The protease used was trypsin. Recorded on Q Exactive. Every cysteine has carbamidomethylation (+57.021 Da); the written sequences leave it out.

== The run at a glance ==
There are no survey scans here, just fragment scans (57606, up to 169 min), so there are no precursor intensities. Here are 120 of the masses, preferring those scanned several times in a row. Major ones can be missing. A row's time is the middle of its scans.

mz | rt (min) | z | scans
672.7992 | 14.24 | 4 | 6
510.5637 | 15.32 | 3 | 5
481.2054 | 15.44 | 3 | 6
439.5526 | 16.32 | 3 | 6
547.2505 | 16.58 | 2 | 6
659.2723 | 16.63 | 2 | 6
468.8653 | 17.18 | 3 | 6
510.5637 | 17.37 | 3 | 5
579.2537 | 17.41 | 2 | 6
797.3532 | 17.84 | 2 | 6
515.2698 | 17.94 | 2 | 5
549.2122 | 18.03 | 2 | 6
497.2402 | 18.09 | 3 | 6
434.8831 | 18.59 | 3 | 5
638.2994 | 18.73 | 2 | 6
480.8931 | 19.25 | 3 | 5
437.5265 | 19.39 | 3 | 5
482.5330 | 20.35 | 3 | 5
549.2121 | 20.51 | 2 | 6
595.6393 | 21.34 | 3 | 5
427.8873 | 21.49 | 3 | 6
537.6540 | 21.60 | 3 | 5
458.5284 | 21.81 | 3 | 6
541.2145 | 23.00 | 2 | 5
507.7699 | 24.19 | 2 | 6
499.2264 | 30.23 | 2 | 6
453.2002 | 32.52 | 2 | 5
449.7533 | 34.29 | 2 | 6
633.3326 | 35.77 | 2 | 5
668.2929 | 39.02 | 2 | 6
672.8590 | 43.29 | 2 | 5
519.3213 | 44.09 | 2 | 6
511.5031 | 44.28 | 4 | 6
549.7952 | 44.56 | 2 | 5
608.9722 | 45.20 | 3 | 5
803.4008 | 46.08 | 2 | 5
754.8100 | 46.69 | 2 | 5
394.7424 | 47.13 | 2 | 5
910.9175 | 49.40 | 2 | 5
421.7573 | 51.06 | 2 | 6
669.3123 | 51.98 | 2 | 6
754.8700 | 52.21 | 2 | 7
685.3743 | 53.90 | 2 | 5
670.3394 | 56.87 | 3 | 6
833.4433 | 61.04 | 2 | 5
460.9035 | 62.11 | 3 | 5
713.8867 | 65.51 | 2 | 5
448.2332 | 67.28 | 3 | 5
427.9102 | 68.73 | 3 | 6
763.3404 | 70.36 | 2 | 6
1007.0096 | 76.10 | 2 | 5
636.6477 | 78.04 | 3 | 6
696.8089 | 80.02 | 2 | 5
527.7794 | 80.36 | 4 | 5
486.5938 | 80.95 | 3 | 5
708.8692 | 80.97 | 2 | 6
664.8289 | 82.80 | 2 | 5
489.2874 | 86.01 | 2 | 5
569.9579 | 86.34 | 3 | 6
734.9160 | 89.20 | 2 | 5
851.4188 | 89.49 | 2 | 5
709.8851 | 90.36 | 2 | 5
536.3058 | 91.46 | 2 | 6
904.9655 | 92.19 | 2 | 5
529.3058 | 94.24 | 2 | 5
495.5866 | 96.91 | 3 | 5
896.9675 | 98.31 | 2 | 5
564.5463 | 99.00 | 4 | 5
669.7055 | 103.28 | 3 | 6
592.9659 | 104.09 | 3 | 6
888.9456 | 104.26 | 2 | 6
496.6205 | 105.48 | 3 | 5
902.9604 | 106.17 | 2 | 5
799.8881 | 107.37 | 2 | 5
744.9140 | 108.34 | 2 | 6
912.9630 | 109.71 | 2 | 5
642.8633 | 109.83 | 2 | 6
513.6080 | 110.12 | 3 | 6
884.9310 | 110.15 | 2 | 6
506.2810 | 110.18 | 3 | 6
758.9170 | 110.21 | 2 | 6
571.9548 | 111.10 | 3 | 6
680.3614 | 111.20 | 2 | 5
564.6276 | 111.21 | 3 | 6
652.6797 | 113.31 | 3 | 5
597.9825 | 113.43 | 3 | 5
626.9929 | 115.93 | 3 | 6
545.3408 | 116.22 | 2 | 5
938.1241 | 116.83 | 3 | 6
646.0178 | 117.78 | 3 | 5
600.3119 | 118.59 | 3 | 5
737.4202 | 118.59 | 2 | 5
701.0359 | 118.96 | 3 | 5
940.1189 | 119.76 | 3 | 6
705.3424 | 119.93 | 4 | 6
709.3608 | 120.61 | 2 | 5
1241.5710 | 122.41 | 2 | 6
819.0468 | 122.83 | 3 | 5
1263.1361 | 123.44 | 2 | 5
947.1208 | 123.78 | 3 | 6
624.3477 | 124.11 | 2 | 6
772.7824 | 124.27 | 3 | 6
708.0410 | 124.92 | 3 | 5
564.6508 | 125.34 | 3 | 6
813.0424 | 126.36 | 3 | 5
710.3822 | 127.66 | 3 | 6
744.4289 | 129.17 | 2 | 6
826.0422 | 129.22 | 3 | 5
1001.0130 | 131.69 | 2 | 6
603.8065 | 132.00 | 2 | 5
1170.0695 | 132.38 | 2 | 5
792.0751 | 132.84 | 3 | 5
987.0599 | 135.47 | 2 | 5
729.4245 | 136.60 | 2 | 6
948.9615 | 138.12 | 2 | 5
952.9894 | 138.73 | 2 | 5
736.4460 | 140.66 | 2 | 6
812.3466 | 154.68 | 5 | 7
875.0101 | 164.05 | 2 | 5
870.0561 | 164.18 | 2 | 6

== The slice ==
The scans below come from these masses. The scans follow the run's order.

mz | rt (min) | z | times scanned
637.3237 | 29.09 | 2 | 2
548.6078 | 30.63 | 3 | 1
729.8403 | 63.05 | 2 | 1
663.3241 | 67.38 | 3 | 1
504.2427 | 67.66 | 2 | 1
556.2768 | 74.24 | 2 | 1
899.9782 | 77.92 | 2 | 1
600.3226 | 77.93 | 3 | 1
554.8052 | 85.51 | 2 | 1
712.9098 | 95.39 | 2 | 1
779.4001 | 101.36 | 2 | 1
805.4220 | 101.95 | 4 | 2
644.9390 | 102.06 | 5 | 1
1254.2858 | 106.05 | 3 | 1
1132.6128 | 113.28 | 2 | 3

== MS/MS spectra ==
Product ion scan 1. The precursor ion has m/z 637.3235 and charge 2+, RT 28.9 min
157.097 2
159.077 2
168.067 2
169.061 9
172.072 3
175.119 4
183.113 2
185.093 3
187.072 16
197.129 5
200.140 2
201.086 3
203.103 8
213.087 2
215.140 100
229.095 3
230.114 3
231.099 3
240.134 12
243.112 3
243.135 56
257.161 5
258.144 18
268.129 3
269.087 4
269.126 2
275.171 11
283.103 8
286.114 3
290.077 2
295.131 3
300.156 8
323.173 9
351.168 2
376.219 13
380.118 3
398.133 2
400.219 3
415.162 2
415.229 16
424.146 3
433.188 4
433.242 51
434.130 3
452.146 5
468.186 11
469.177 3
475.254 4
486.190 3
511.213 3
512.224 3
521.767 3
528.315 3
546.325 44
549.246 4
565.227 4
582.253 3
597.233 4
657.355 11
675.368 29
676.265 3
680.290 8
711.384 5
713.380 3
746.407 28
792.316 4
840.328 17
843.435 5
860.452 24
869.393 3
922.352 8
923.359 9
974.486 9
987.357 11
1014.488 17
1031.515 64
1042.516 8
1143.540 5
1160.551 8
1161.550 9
Plausible peptides:
* LEGNNAELGTQK 99%
What each peak is: y2+ at 275.17 | y3+ at 376.22 | y4+ at 433.24 | y5+ at 546.33 | y6+ at 675.37 | y7+ at 746.41 | y8+ at 860.45 | y9+ at 974.49 | y10+ at 1031.52 | y11+ at 1160.55 | b2+ at 243.14 | b3+ at 300.16 | y2-H2O+ at 257.16 | y2-NH3+ at 258.14 | y4-H2O+ at 415.23 | y5-H2O+ at 528.32 | y6-H2O+ at 657.36 | y10-NH3+ at 1014.49 | y11-NH3+ at 1143.54 | b5-NH3+ at 511.21 | b6-NH3+ at 582.25 | a2+ at 215.14 | int. GT at 159.08 | int. EG-H2O at 169.06 | int. GN at 172.07 | int. EG at 187.07 | int. AE at 201.09 | int. NN at 229.10 | int. TQ at 230.11 | int. GNN at 286.11 | int. LGTQ at 400.22 | y11+ iso1 at 1161.55

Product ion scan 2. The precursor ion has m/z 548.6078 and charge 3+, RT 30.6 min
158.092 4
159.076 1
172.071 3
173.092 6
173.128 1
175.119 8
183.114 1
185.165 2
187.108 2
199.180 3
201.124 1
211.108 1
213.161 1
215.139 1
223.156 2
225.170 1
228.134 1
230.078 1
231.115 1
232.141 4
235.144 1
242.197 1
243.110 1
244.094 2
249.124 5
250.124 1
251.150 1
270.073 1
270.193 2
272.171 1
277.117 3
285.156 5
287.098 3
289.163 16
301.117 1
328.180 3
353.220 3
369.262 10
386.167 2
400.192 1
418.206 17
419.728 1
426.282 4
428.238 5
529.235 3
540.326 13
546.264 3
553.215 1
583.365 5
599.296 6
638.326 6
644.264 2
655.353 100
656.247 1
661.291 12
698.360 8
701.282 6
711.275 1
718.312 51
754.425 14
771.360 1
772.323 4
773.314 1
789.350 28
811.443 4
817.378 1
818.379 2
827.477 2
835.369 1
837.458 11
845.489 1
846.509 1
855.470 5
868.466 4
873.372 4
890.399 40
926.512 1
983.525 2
Plausible peptides:
* RIVGNDVTAGNEEGGR 99%
What each peak is: y1+ at 175.12 | y2+ at 232.14 | y3+ at 289.16 | y4+ at 418.21 | y6+ at 661.29 | y7+ at 718.31 | y8+ at 789.35 | y9+ at 890.40 | b2+ at 270.19 | b3+ at 369.26 | b4+ at 426.28 | b5+ at 540.33 | b6+ at 655.35 | b6++ at 328.18 | b7+ at 754.43 | b8+ at 855.47 | b8++ at 428.24 | b9+ at 926.51 | b10+ at 983.53 | y1-NH3+ at 158.09 | y4-H2O+ at 400.19 | y5-H2O+ at 529.24 | y6-NH3+ at 644.26 | y7-NH3+ at 701.28 | y8-NH3+ at 772.32 | y9-NH3+ at 873.37 | b6-NH3+ at 638.33 | b8-H2O+ at 837.46 | b8-NH3++ at 419.73 | a2+ at 242.20 | a8+ at 827.48 | int. GN at 172.07 | int. TA at 173.09 | int. VT-CO at 173.13 | int. VT-H2O at 183.11 | int. IV-CO at 185.17 | int. VT at 201.12 | int. IV at 213.16 | int. ND at 230.08 | int. AGN at 243.11 | int. NE at 244.09 | int. GND at 287.10 | int. GNE at 301.12 | int. VGND at 386.17

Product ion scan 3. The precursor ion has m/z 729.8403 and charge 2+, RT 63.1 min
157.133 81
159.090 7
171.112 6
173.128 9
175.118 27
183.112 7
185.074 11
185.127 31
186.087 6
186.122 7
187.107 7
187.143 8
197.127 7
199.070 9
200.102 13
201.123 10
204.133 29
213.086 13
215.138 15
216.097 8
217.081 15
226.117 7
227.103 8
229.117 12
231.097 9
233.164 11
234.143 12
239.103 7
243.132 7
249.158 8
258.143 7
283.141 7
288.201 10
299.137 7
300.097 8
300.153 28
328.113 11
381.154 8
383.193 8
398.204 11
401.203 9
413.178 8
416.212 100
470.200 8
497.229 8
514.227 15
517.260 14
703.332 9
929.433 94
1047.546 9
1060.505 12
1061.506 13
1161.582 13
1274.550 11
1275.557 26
Plausible peptides:
* AIDTEPEWTPDGK 99%
What each peak is: y2+ at 204.13 | y4+ at 416.21 | y5+ at 517.26 | y6+ at 703.33 | y8+ at 929.43 | y11+ at 1274.55 | b2+ at 185.13 | b3+ at 300.15 | b4+ at 401.20 | y2-H2O+ at 186.12 | y2-NH3+ at 187.11 | y4-H2O+ at 398.20 | b4-H2O+ at 383.19 | a2+ at 157.13 | int. DT-H2O at 199.07 | int. ID-CO at 201.12 | int. PD at 213.09 | int. DT at 217.08 | int. EP at 227.10 | int. ID at 229.12 | int. TE at 231.10 | int. PEW at 413.18 | int. PEWT at 514.23 | immonium W at 159.09

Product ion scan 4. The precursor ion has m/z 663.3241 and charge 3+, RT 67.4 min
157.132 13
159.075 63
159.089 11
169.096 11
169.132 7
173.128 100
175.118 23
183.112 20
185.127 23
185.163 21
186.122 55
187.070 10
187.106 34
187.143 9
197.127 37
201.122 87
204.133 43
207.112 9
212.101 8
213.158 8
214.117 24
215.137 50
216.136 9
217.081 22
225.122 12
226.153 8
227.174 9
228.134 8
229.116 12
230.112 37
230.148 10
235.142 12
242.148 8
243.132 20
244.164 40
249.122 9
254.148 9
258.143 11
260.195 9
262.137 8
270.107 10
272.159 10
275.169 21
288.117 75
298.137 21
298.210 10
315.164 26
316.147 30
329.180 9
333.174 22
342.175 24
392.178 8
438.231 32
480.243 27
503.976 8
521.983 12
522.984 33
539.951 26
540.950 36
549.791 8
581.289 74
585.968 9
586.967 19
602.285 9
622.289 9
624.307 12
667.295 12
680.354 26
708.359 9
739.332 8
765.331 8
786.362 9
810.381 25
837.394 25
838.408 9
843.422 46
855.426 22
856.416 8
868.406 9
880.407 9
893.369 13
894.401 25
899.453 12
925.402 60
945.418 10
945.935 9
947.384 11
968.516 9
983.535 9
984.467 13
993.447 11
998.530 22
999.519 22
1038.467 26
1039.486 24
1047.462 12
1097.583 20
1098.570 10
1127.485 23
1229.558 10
Plausible peptides:
* VTDVESKDDGVYVTFEGK 99%
What each peak is: y2+ at 204.13 | y3+ at 333.17 | y4+ at 480.24 | y5+ at 581.29 | y6+ at 680.35 | y7+ at 843.42 | y11+ at 1229.56 | b2+ at 201.12 | b3+ at 316.15 | y2-H2O+ at 186.12 | y2-NH3+ at 187.11 | y3-H2O+ at 315.16 | b2-H2O+ at 183.11 | b3-H2O+ at 298.14 | a2+ at 173.13

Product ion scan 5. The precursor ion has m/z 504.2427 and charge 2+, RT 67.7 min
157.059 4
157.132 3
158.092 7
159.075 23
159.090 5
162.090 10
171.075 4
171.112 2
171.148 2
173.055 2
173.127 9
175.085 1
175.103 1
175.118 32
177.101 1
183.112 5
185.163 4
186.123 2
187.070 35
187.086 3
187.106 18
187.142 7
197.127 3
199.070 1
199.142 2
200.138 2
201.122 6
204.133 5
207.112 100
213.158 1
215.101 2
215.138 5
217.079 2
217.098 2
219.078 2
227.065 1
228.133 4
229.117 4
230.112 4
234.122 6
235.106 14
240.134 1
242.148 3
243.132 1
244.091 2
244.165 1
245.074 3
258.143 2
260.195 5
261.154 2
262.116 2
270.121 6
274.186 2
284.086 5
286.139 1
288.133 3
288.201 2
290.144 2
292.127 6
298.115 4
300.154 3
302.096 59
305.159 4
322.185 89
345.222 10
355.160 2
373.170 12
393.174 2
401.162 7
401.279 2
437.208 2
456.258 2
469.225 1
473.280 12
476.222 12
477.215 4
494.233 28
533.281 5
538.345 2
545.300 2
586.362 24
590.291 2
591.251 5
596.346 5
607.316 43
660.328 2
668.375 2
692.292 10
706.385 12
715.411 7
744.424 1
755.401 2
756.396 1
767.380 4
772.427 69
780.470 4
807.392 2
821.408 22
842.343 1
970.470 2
Plausible peptides:
* GEDVIGDFR 99%
What each peak is: y1+ at 175.12 | y2+ at 322.19 | y3+ at 437.21 | y4+ at 494.23 | y5+ at 607.32 | y6+ at 706.39 | y7+ at 821.41 | b2+ at 187.07 | b3+ at 302.10 | b4+ at 401.16 | y1-NH3+ at 158.09 | y2-NH3+ at 305.16 | y4-H2O+ at 476.22 | y5-NH3+ at 590.29 | b3-H2O+ at 284.09 | a2+ at 159.08 | a4+ at 373.17 | int. IG at 171.11 | int. GD at 173.06 | int. VI-CO at 185.16 | int. DV-CO at 187.11 | int. VI at 213.16 | int. DV at 215.10 | int. ED-CO at 217.08 | int. ED-H2O at 227.07 | int. ED at 245.07 | int. IGD at 286.14

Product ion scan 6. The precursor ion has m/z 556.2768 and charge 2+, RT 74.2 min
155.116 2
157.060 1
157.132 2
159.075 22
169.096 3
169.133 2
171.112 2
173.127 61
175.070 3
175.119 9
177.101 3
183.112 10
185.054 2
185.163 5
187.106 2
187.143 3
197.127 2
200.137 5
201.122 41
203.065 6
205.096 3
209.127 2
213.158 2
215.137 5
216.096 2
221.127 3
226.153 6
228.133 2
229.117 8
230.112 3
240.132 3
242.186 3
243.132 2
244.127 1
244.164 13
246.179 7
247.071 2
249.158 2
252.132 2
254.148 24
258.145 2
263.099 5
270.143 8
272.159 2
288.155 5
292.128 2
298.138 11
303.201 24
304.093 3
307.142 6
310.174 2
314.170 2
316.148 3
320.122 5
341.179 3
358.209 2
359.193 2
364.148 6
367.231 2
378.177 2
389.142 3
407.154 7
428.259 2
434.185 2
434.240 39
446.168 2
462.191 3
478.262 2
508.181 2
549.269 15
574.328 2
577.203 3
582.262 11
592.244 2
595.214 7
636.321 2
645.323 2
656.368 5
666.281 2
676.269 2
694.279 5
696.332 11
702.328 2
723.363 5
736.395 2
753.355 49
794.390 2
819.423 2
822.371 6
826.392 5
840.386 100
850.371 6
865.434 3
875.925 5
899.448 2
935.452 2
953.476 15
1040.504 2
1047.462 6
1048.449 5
Plausible peptides:
* ASLSGFDMGVK 99%
What each peak is: y2+ at 246.18 | y3+ at 303.20 | y4+ at 434.24 | y5+ at 549.27 | y6+ at 696.33 | y7+ at 753.36 | y8+ at 840.39 | y9+ at 953.48 | y10+ at 1040.50 | b2+ at 159.08 | b3+ at 272.16 | b4+ at 359.19 | y8-H2O+ at 822.37 | y9-H2O+ at 935.45 | b3-H2O+ at 254.15 | b4-H2O+ at 341.18 | a3+ at 244.16 | int. SL-CO at 173.13 | int. GF-CO at 177.10 | int. SL-H2O at 183.11 | int. SL at 201.12 | int. GF at 205.10 | int. LSG-H2O at 240.13 | int. DM at 247.07 | int. LSG at 258.15 | int. FD at 263.10 | int. SLS-H2O at 270.14 | int. SLS at 288.16 | int. SGF at 292.13 | int. DMG at 304.09 | int. GFD at 320.12 | int. SGFD at 407.15

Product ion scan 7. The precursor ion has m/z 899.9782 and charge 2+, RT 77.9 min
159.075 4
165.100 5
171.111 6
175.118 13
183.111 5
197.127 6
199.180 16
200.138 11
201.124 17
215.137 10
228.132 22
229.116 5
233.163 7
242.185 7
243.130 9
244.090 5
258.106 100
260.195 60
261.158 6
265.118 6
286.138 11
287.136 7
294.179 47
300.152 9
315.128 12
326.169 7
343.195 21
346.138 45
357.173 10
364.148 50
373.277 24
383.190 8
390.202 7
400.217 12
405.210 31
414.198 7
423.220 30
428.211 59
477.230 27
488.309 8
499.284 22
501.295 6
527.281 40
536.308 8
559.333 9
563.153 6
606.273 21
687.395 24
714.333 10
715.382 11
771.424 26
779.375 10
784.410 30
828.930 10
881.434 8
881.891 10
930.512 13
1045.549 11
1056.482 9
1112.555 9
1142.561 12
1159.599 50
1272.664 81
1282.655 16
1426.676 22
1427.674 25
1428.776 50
Plausible peptides:
* AADLGVLNDKDQADILK 99%
What each peak is: y2+ at 260.20 | y3+ at 373.28 | y4+ at 488.31 | y5+ at 559.33 | y6+ at 687.40 | y8+ at 930.51 | y9+ at 1045.55 | y10+ at 1159.60 | y11+ at 1272.66 | y13+ at 1428.78 | y14++ at 771.42 | y15++ at 828.93 | b3+ at 258.11 | b5+ at 428.21 | b6+ at 527.28 | b11+ at 1112.56 | b14+ at 1426.68 | y2-H2O+ at 242.19 | y7-H2O+ at 784.41 | y10-NH3+ at 1142.56 | a5+ at 400.22 | a6+ at 499.28 | int. LG at 171.11 | int. LN-CO at 200.14 | int. DL-CO at 201.12 | int. LN at 228.13 | int. DL at 229.12 | int. DQ at 244.09 | int. DLG at 286.14 | int. ADL at 300.15 | int. DQA at 315.13 | int. ADLG at 357.17 | b14+ iso1 at 1427.67

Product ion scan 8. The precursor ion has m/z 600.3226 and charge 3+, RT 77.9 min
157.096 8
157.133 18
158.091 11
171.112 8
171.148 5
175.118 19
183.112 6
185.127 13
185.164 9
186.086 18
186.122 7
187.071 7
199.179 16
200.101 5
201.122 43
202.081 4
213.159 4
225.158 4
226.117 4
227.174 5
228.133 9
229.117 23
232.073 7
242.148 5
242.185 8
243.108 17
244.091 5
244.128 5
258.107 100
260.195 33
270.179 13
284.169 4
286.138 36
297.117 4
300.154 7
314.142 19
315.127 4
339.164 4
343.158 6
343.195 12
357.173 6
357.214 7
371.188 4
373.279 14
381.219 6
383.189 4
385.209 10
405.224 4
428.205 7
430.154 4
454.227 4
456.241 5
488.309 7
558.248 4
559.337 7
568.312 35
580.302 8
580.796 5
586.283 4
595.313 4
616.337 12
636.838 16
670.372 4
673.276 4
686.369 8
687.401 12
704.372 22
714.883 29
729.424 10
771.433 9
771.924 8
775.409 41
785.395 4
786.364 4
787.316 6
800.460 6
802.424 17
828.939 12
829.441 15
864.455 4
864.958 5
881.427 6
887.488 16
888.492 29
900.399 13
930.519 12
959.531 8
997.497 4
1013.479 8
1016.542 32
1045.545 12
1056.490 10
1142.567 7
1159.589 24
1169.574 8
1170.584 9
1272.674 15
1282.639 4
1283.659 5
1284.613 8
The same neutral mass as scan 7, in a different charge state and at about the same time. Recurring here: that scan's y5+, y6+, y8+, y9+, y10+, y11+, y14++ and y15++.
Plausible peptides:
* AADLGVLNDKDQADILK 99%
What each peak is: y2+ at 260.20 | y3+ at 373.28 | y4+ at 488.31 | y5+ at 559.34 | y6+ at 687.40 | y7+ at 802.42 | y8+ at 930.52 | y9+ at 1045.55 | y10+ at 1159.59 | y10++ at 580.30 | y11+ at 1272.67 | y11++ at 636.84 | y12++ at 686.37 | y13++ at 714.88 | y14++ at 771.43 | y15++ at 828.94 | y16++ at 864.46 | b3+ at 258.11 | b4+ at 371.19 | b5+ at 428.21 | y2-H2O+ at 242.19 | y6-NH3+ at 670.37 | y7-NH3+ at 785.40 | y10-NH3+ at 1142.57 | a4+ at 343.20 | int. LGV at 270.18 | int. DLG at 286.14 | int. ADL at 300.15 | int. DQA at 315.13 | int. LND at 343.16 | int. ADLG at 357.17 | int. DQAD at 430.15 | y15++ iso1 at 829.44 | y16++ iso1 at 864.96

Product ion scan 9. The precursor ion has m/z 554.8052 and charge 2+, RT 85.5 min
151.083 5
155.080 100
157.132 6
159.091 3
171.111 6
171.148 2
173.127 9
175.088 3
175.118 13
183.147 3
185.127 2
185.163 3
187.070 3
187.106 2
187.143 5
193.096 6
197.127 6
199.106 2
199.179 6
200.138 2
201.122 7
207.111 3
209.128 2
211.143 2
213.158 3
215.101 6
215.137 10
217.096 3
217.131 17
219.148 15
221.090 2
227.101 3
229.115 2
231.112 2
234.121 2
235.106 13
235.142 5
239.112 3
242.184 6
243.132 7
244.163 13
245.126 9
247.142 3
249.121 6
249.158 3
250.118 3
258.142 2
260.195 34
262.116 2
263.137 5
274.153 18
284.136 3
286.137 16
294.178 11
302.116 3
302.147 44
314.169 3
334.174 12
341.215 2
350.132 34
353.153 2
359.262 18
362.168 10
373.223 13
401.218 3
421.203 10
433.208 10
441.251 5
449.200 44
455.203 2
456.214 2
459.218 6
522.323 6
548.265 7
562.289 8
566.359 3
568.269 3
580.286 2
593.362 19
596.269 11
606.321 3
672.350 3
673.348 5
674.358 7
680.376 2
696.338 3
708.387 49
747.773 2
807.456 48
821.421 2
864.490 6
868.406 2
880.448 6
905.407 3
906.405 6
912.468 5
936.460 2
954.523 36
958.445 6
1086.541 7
Plausible peptides:
* GPFVDAYVLK 99%
What each peak is: y2+ at 260.20 | y3+ at 359.26 | y4+ at 522.32 | y5+ at 593.36 | y6+ at 708.39 | y7+ at 807.46 | y8+ at 954.52 | b2+ at 155.08 | b3+ at 302.15 | b4+ at 401.22 | y2-H2O+ at 242.18 | b3-H2O+ at 284.14 | a3+ at 274.15 | a4+ at 373.22 | int. VL-CO at 185.16 | int. DA at 187.07 | int. VD-CO at 187.11 | int. AY-CO at 207.11 | int. VL at 213.16 | int. VD at 215.10 | int. PF-CO at 217.13 | int. FV-CO at 219.15 | int. AY at 235.11 | int. YV-CO at 235.14 | int. PF at 245.13 | int. FV at 247.14 | int. YV at 263.14 | int. VDA at 286.14 | int. AYV at 334.17 | int. DAY at 350.13 | int. FVD at 362.17 | int. FVDA at 433.21 | int. VDAY at 449.20 | int. PFVD at 459.22

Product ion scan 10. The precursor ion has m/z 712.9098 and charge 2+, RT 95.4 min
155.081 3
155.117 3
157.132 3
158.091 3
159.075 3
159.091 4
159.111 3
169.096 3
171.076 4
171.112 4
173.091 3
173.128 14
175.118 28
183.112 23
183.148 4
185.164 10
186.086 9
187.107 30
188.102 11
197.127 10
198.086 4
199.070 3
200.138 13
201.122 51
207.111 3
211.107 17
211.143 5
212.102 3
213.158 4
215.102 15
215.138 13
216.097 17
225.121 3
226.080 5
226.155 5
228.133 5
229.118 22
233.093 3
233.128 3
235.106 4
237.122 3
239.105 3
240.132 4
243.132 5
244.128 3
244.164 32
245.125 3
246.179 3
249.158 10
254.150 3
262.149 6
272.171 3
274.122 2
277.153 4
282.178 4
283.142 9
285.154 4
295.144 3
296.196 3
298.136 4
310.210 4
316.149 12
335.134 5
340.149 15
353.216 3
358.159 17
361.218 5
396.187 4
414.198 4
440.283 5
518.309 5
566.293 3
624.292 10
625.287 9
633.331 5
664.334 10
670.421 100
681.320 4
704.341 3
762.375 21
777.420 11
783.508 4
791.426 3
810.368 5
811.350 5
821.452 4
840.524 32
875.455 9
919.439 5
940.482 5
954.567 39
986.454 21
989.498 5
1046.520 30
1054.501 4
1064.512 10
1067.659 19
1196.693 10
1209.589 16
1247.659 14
Plausible peptides:
* EVELNGIPLVVSR 99%
What each peak is: y1+ at 175.12 | y2+ at 262.15 | y3+ at 361.22 | y6+ at 670.42 | y7+ at 783.51 | y8+ at 840.52 | y9+ at 954.57 | y10+ at 1067.66 | y11+ at 1196.69 | b2+ at 229.12 | b3+ at 358.16 | y1-NH3+ at 158.09 | y2-NH3+ at 245.13 | b2-H2O+ at 211.11 | b3-H2O+ at 340.15 | b6-H2O+ at 624.29 | b6-NH3+ at 625.29 | a2+ at 201.12 | int. LNG at 285.15 | int. PLV at 310.21 | int. ELNG at 414.20

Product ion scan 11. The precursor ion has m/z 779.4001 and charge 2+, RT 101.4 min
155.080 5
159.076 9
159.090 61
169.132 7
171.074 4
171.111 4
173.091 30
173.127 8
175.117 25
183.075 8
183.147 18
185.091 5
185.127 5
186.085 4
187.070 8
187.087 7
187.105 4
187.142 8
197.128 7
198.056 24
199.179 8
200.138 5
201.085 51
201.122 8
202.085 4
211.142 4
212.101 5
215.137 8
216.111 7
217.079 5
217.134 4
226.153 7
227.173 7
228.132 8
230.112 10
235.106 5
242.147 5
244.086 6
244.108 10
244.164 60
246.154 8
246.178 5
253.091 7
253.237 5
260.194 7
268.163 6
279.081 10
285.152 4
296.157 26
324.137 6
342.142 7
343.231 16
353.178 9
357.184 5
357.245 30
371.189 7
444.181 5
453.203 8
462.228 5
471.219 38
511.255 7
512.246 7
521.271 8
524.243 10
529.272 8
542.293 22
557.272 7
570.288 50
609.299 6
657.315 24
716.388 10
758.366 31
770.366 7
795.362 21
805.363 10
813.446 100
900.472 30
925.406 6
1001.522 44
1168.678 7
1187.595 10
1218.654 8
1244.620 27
Plausible peptides:
* EALGWTSPPFEVPK 99%
What each peak is: y2+ at 244.16 | y3+ at 343.23 | y6+ at 716.39 | y7+ at 813.45 | y8+ at 900.47 | y9+ at 1001.52 | y10+ at 1187.60 | y11+ at 1244.62 | b2+ at 201.09 | b4+ at 371.19 | b5+ at 557.27 | y2-H2O+ at 226.15 | b2-H2O+ at 183.08 | b3-H2O+ at 296.16 | b4-H2O+ at 353.18 | a2+ at 173.09 | a5+ at 529.27 | int. VP-CO at 169.13 | int. LG at 171.11 | int. SP at 185.09 | int. AL at 185.13 | int. VP at 197.13 | int. GW-CO at 216.11 | int. ALG at 242.15 | int. GW at 244.11 | int. PPFE at 471.22 | int. PPFEV at 570.29 | immonium W at 159.09

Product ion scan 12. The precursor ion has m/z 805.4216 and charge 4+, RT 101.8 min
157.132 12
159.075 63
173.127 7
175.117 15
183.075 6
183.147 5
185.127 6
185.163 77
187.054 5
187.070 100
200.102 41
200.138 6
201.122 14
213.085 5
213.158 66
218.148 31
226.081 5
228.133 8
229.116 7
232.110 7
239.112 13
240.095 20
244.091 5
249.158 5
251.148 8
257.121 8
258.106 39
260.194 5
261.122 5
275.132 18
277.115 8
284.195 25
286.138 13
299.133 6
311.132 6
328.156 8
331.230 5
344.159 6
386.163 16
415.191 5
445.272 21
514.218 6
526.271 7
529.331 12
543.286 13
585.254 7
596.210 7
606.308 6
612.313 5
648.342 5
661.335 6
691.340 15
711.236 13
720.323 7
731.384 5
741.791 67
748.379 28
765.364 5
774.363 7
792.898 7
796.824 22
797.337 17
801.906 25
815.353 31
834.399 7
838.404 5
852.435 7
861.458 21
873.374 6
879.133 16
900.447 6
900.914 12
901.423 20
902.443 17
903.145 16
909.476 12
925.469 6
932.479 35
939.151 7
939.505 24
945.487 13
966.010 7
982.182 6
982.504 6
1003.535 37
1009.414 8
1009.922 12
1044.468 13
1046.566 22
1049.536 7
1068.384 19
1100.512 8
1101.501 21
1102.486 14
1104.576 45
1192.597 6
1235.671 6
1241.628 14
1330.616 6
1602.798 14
Plausible peptides:
* DAAQQAGIFHHLITLPTYHTAALSTDNLAK 99%
What each peak is: y2+ at 218.15 | y3+ at 331.23 | y4+ at 445.27 | y6+ at 661.34 | y7+ at 748.38 | y8+ at 861.46 | y9+ at 932.48 | y10+ at 1003.54 | y11+ at 1104.58 | y12+ at 1241.63 | y15+ at 1602.80 | y15++ at 801.91 | y17+++ at 606.31 | b2+ at 187.07 | b3+ at 258.11 | b4+ at 386.16 | b5+ at 514.22 | b6+ at 585.25 | b9+ at 902.44 | b26+++ at 925.47 | y2-H2O+ at 200.14 | y2-NH3+ at 201.12 | y12-H2O++ at 612.31 | y15-H2O++ at 792.90 | y17-NH3++ at 900.45 | b3-H2O+ at 240.10 | b19-NH3++ at 1049.54 | a2+ at 159.08 | int. QAG at 257.12 | int. AQQ at 328.16

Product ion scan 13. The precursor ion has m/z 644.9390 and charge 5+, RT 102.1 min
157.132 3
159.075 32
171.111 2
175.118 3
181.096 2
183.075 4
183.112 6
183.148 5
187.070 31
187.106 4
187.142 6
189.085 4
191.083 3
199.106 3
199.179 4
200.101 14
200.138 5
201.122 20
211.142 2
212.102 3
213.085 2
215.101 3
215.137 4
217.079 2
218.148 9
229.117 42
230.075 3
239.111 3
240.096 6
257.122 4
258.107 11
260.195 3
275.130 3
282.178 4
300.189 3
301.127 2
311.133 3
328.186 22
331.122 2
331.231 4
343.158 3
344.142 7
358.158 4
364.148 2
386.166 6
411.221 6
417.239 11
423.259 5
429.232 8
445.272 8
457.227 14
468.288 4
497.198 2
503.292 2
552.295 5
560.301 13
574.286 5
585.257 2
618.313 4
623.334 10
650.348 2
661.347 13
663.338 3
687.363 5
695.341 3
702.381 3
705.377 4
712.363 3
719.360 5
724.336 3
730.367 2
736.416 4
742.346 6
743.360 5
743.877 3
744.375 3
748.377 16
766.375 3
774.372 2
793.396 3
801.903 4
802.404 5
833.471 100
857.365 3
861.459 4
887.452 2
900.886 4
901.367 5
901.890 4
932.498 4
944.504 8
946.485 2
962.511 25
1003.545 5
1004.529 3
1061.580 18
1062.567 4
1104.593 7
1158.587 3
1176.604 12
Plausible peptides:
* DAAQQAGIFHHLITLPTYHTAALSTDNLAK picked at isotope +2 99%
What each peak is: y2+ at 218.15 | y3+ at 331.23 | y4+ at 445.27 | y5+ at 560.30 | y6+ at 661.35 | y7+ at 748.38 | y8+ at 861.46 | y9+ at 932.50 | y10+ at 1003.55 | y11+ at 1104.59 | y15++ at 801.90 | b2+ at 187.07 | b3+ at 258.11 | b4+ at 386.17 | b6+ at 585.26 | y2-H2O+ at 200.14 | y2-NH3+ at 201.12 | y7-H2O+ at 730.37 | y14-H2O++ at 744.38 | y15-NH3++ at 793.40 | b3-H2O+ at 240.10 | b5-NH3+ at 497.20 | b14-NH3++ at 743.88 | a2+ at 159.08 | int. QAG at 257.12 | int. TDN at 331.12 | int. DNL at 343.16 | y15++ iso1 at 802.40

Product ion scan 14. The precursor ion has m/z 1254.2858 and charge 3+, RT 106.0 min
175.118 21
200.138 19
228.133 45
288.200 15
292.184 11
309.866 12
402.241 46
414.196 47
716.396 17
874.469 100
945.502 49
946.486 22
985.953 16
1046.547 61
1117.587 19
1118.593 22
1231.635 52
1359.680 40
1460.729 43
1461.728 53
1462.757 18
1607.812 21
Plausible peptides:
* NIADITQTLTINSGAENNPDAFTQNATAGTSNINLR 90%
What each peak is: y1+ at 175.12 | y2+ at 288.20 | y3+ at 402.24 | y6+ at 716.40 | y8+ at 874.47 | y9+ at 945.50 | y10+ at 1046.55 | y11+ at 1117.59 | y12+ at 1231.64 | y13+ at 1359.68 | y14+ at 1460.73 | y15+ at 1607.81 | b2+ at 228.13 | b4+ at 414.20 | a2+ at 200.14 | y11+ iso1 at 1118.59 | y14+ iso1 at 1461.73

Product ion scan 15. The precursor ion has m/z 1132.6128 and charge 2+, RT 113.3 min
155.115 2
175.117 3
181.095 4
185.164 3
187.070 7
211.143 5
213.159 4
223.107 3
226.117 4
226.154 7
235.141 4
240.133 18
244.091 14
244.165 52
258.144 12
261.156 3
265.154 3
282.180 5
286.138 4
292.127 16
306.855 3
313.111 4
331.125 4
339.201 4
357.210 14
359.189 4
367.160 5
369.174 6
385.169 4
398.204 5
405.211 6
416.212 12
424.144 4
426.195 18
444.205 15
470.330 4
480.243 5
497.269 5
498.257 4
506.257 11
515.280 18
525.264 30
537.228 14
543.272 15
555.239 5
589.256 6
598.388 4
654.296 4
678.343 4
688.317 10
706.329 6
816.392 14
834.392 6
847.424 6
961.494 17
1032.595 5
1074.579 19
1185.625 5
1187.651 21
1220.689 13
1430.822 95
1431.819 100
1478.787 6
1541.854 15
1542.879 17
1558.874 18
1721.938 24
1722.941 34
Plausible peptides:
* GEGSLVYQPLSTGITYQLIPK 99%
What each peak is: y2+ at 244.17 | y4+ at 470.33 | y5+ at 598.39 | y9+ at 1032.60 | y11+ at 1220.69 | y13+ at 1430.82 | y14+ at 1558.87 | y15+ at 1721.94 | b2+ at 187.07 | b3+ at 244.09 | b4+ at 331.13 | b5+ at 444.21 | b6+ at 543.27 | b7+ at 706.33 | b8+ at 834.39 | y2-H2O+ at 226.15 | y14-NH3+ at 1541.85 | b4-H2O+ at 313.11 | b5-H2O+ at 426.20 | b6-H2O+ at 525.26 | b7-H2O+ at 688.32 | b8-H2O+ at 816.39 | a5+ at 416.21 | a6+ at 515.28 | a7+ at 678.34 | int. LV-CO at 185.16 | int. PL at 211.14 | int. LV at 213.16 | int. QP at 226.12 | int. GSL-H2O at 240.13 | int. GSL at 258.14 | int. YQ at 292.13 | int. QPL at 339.20 | int. GSLV at 357.21 | int. LSTG at 359.19 | int. YQL at 405.21 | int. ITYQ at 506.26 | y13+ iso1 at 1431.82 | y15+ iso1 at 1722.94

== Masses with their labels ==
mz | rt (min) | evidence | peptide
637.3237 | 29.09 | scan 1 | LEGNNAELGTQK
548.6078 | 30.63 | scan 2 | RIVGNDVTAGNEEGGR
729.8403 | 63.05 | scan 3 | AIDTEPEWTPDGK
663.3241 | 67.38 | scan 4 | VTDVESKDDGVYVTFEGK
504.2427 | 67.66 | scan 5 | GEDVIGDFR
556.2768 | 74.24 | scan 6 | ASLSGFDMGVK
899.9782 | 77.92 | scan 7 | AADLGVLNDKDQADILK
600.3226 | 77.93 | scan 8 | AADLGVLNDKDQADILK
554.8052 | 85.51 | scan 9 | GPFVDAYVLK
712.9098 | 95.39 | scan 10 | EVELNGIPLVVSR
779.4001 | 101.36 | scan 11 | EALGWTSPPFEVPK
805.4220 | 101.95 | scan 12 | DAAQQAGIFHHLITLPTYHTAALSTDNLAK
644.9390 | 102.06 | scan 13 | DAAQQAGIFHHLITLPTYHTAALSTDNLAK picked at isotope +2
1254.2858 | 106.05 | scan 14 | NIADITQTLTINSGAENNPDAFTQNATAGTSNINLR
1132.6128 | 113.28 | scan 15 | GEGSLVYQPLSTGITYQLIPK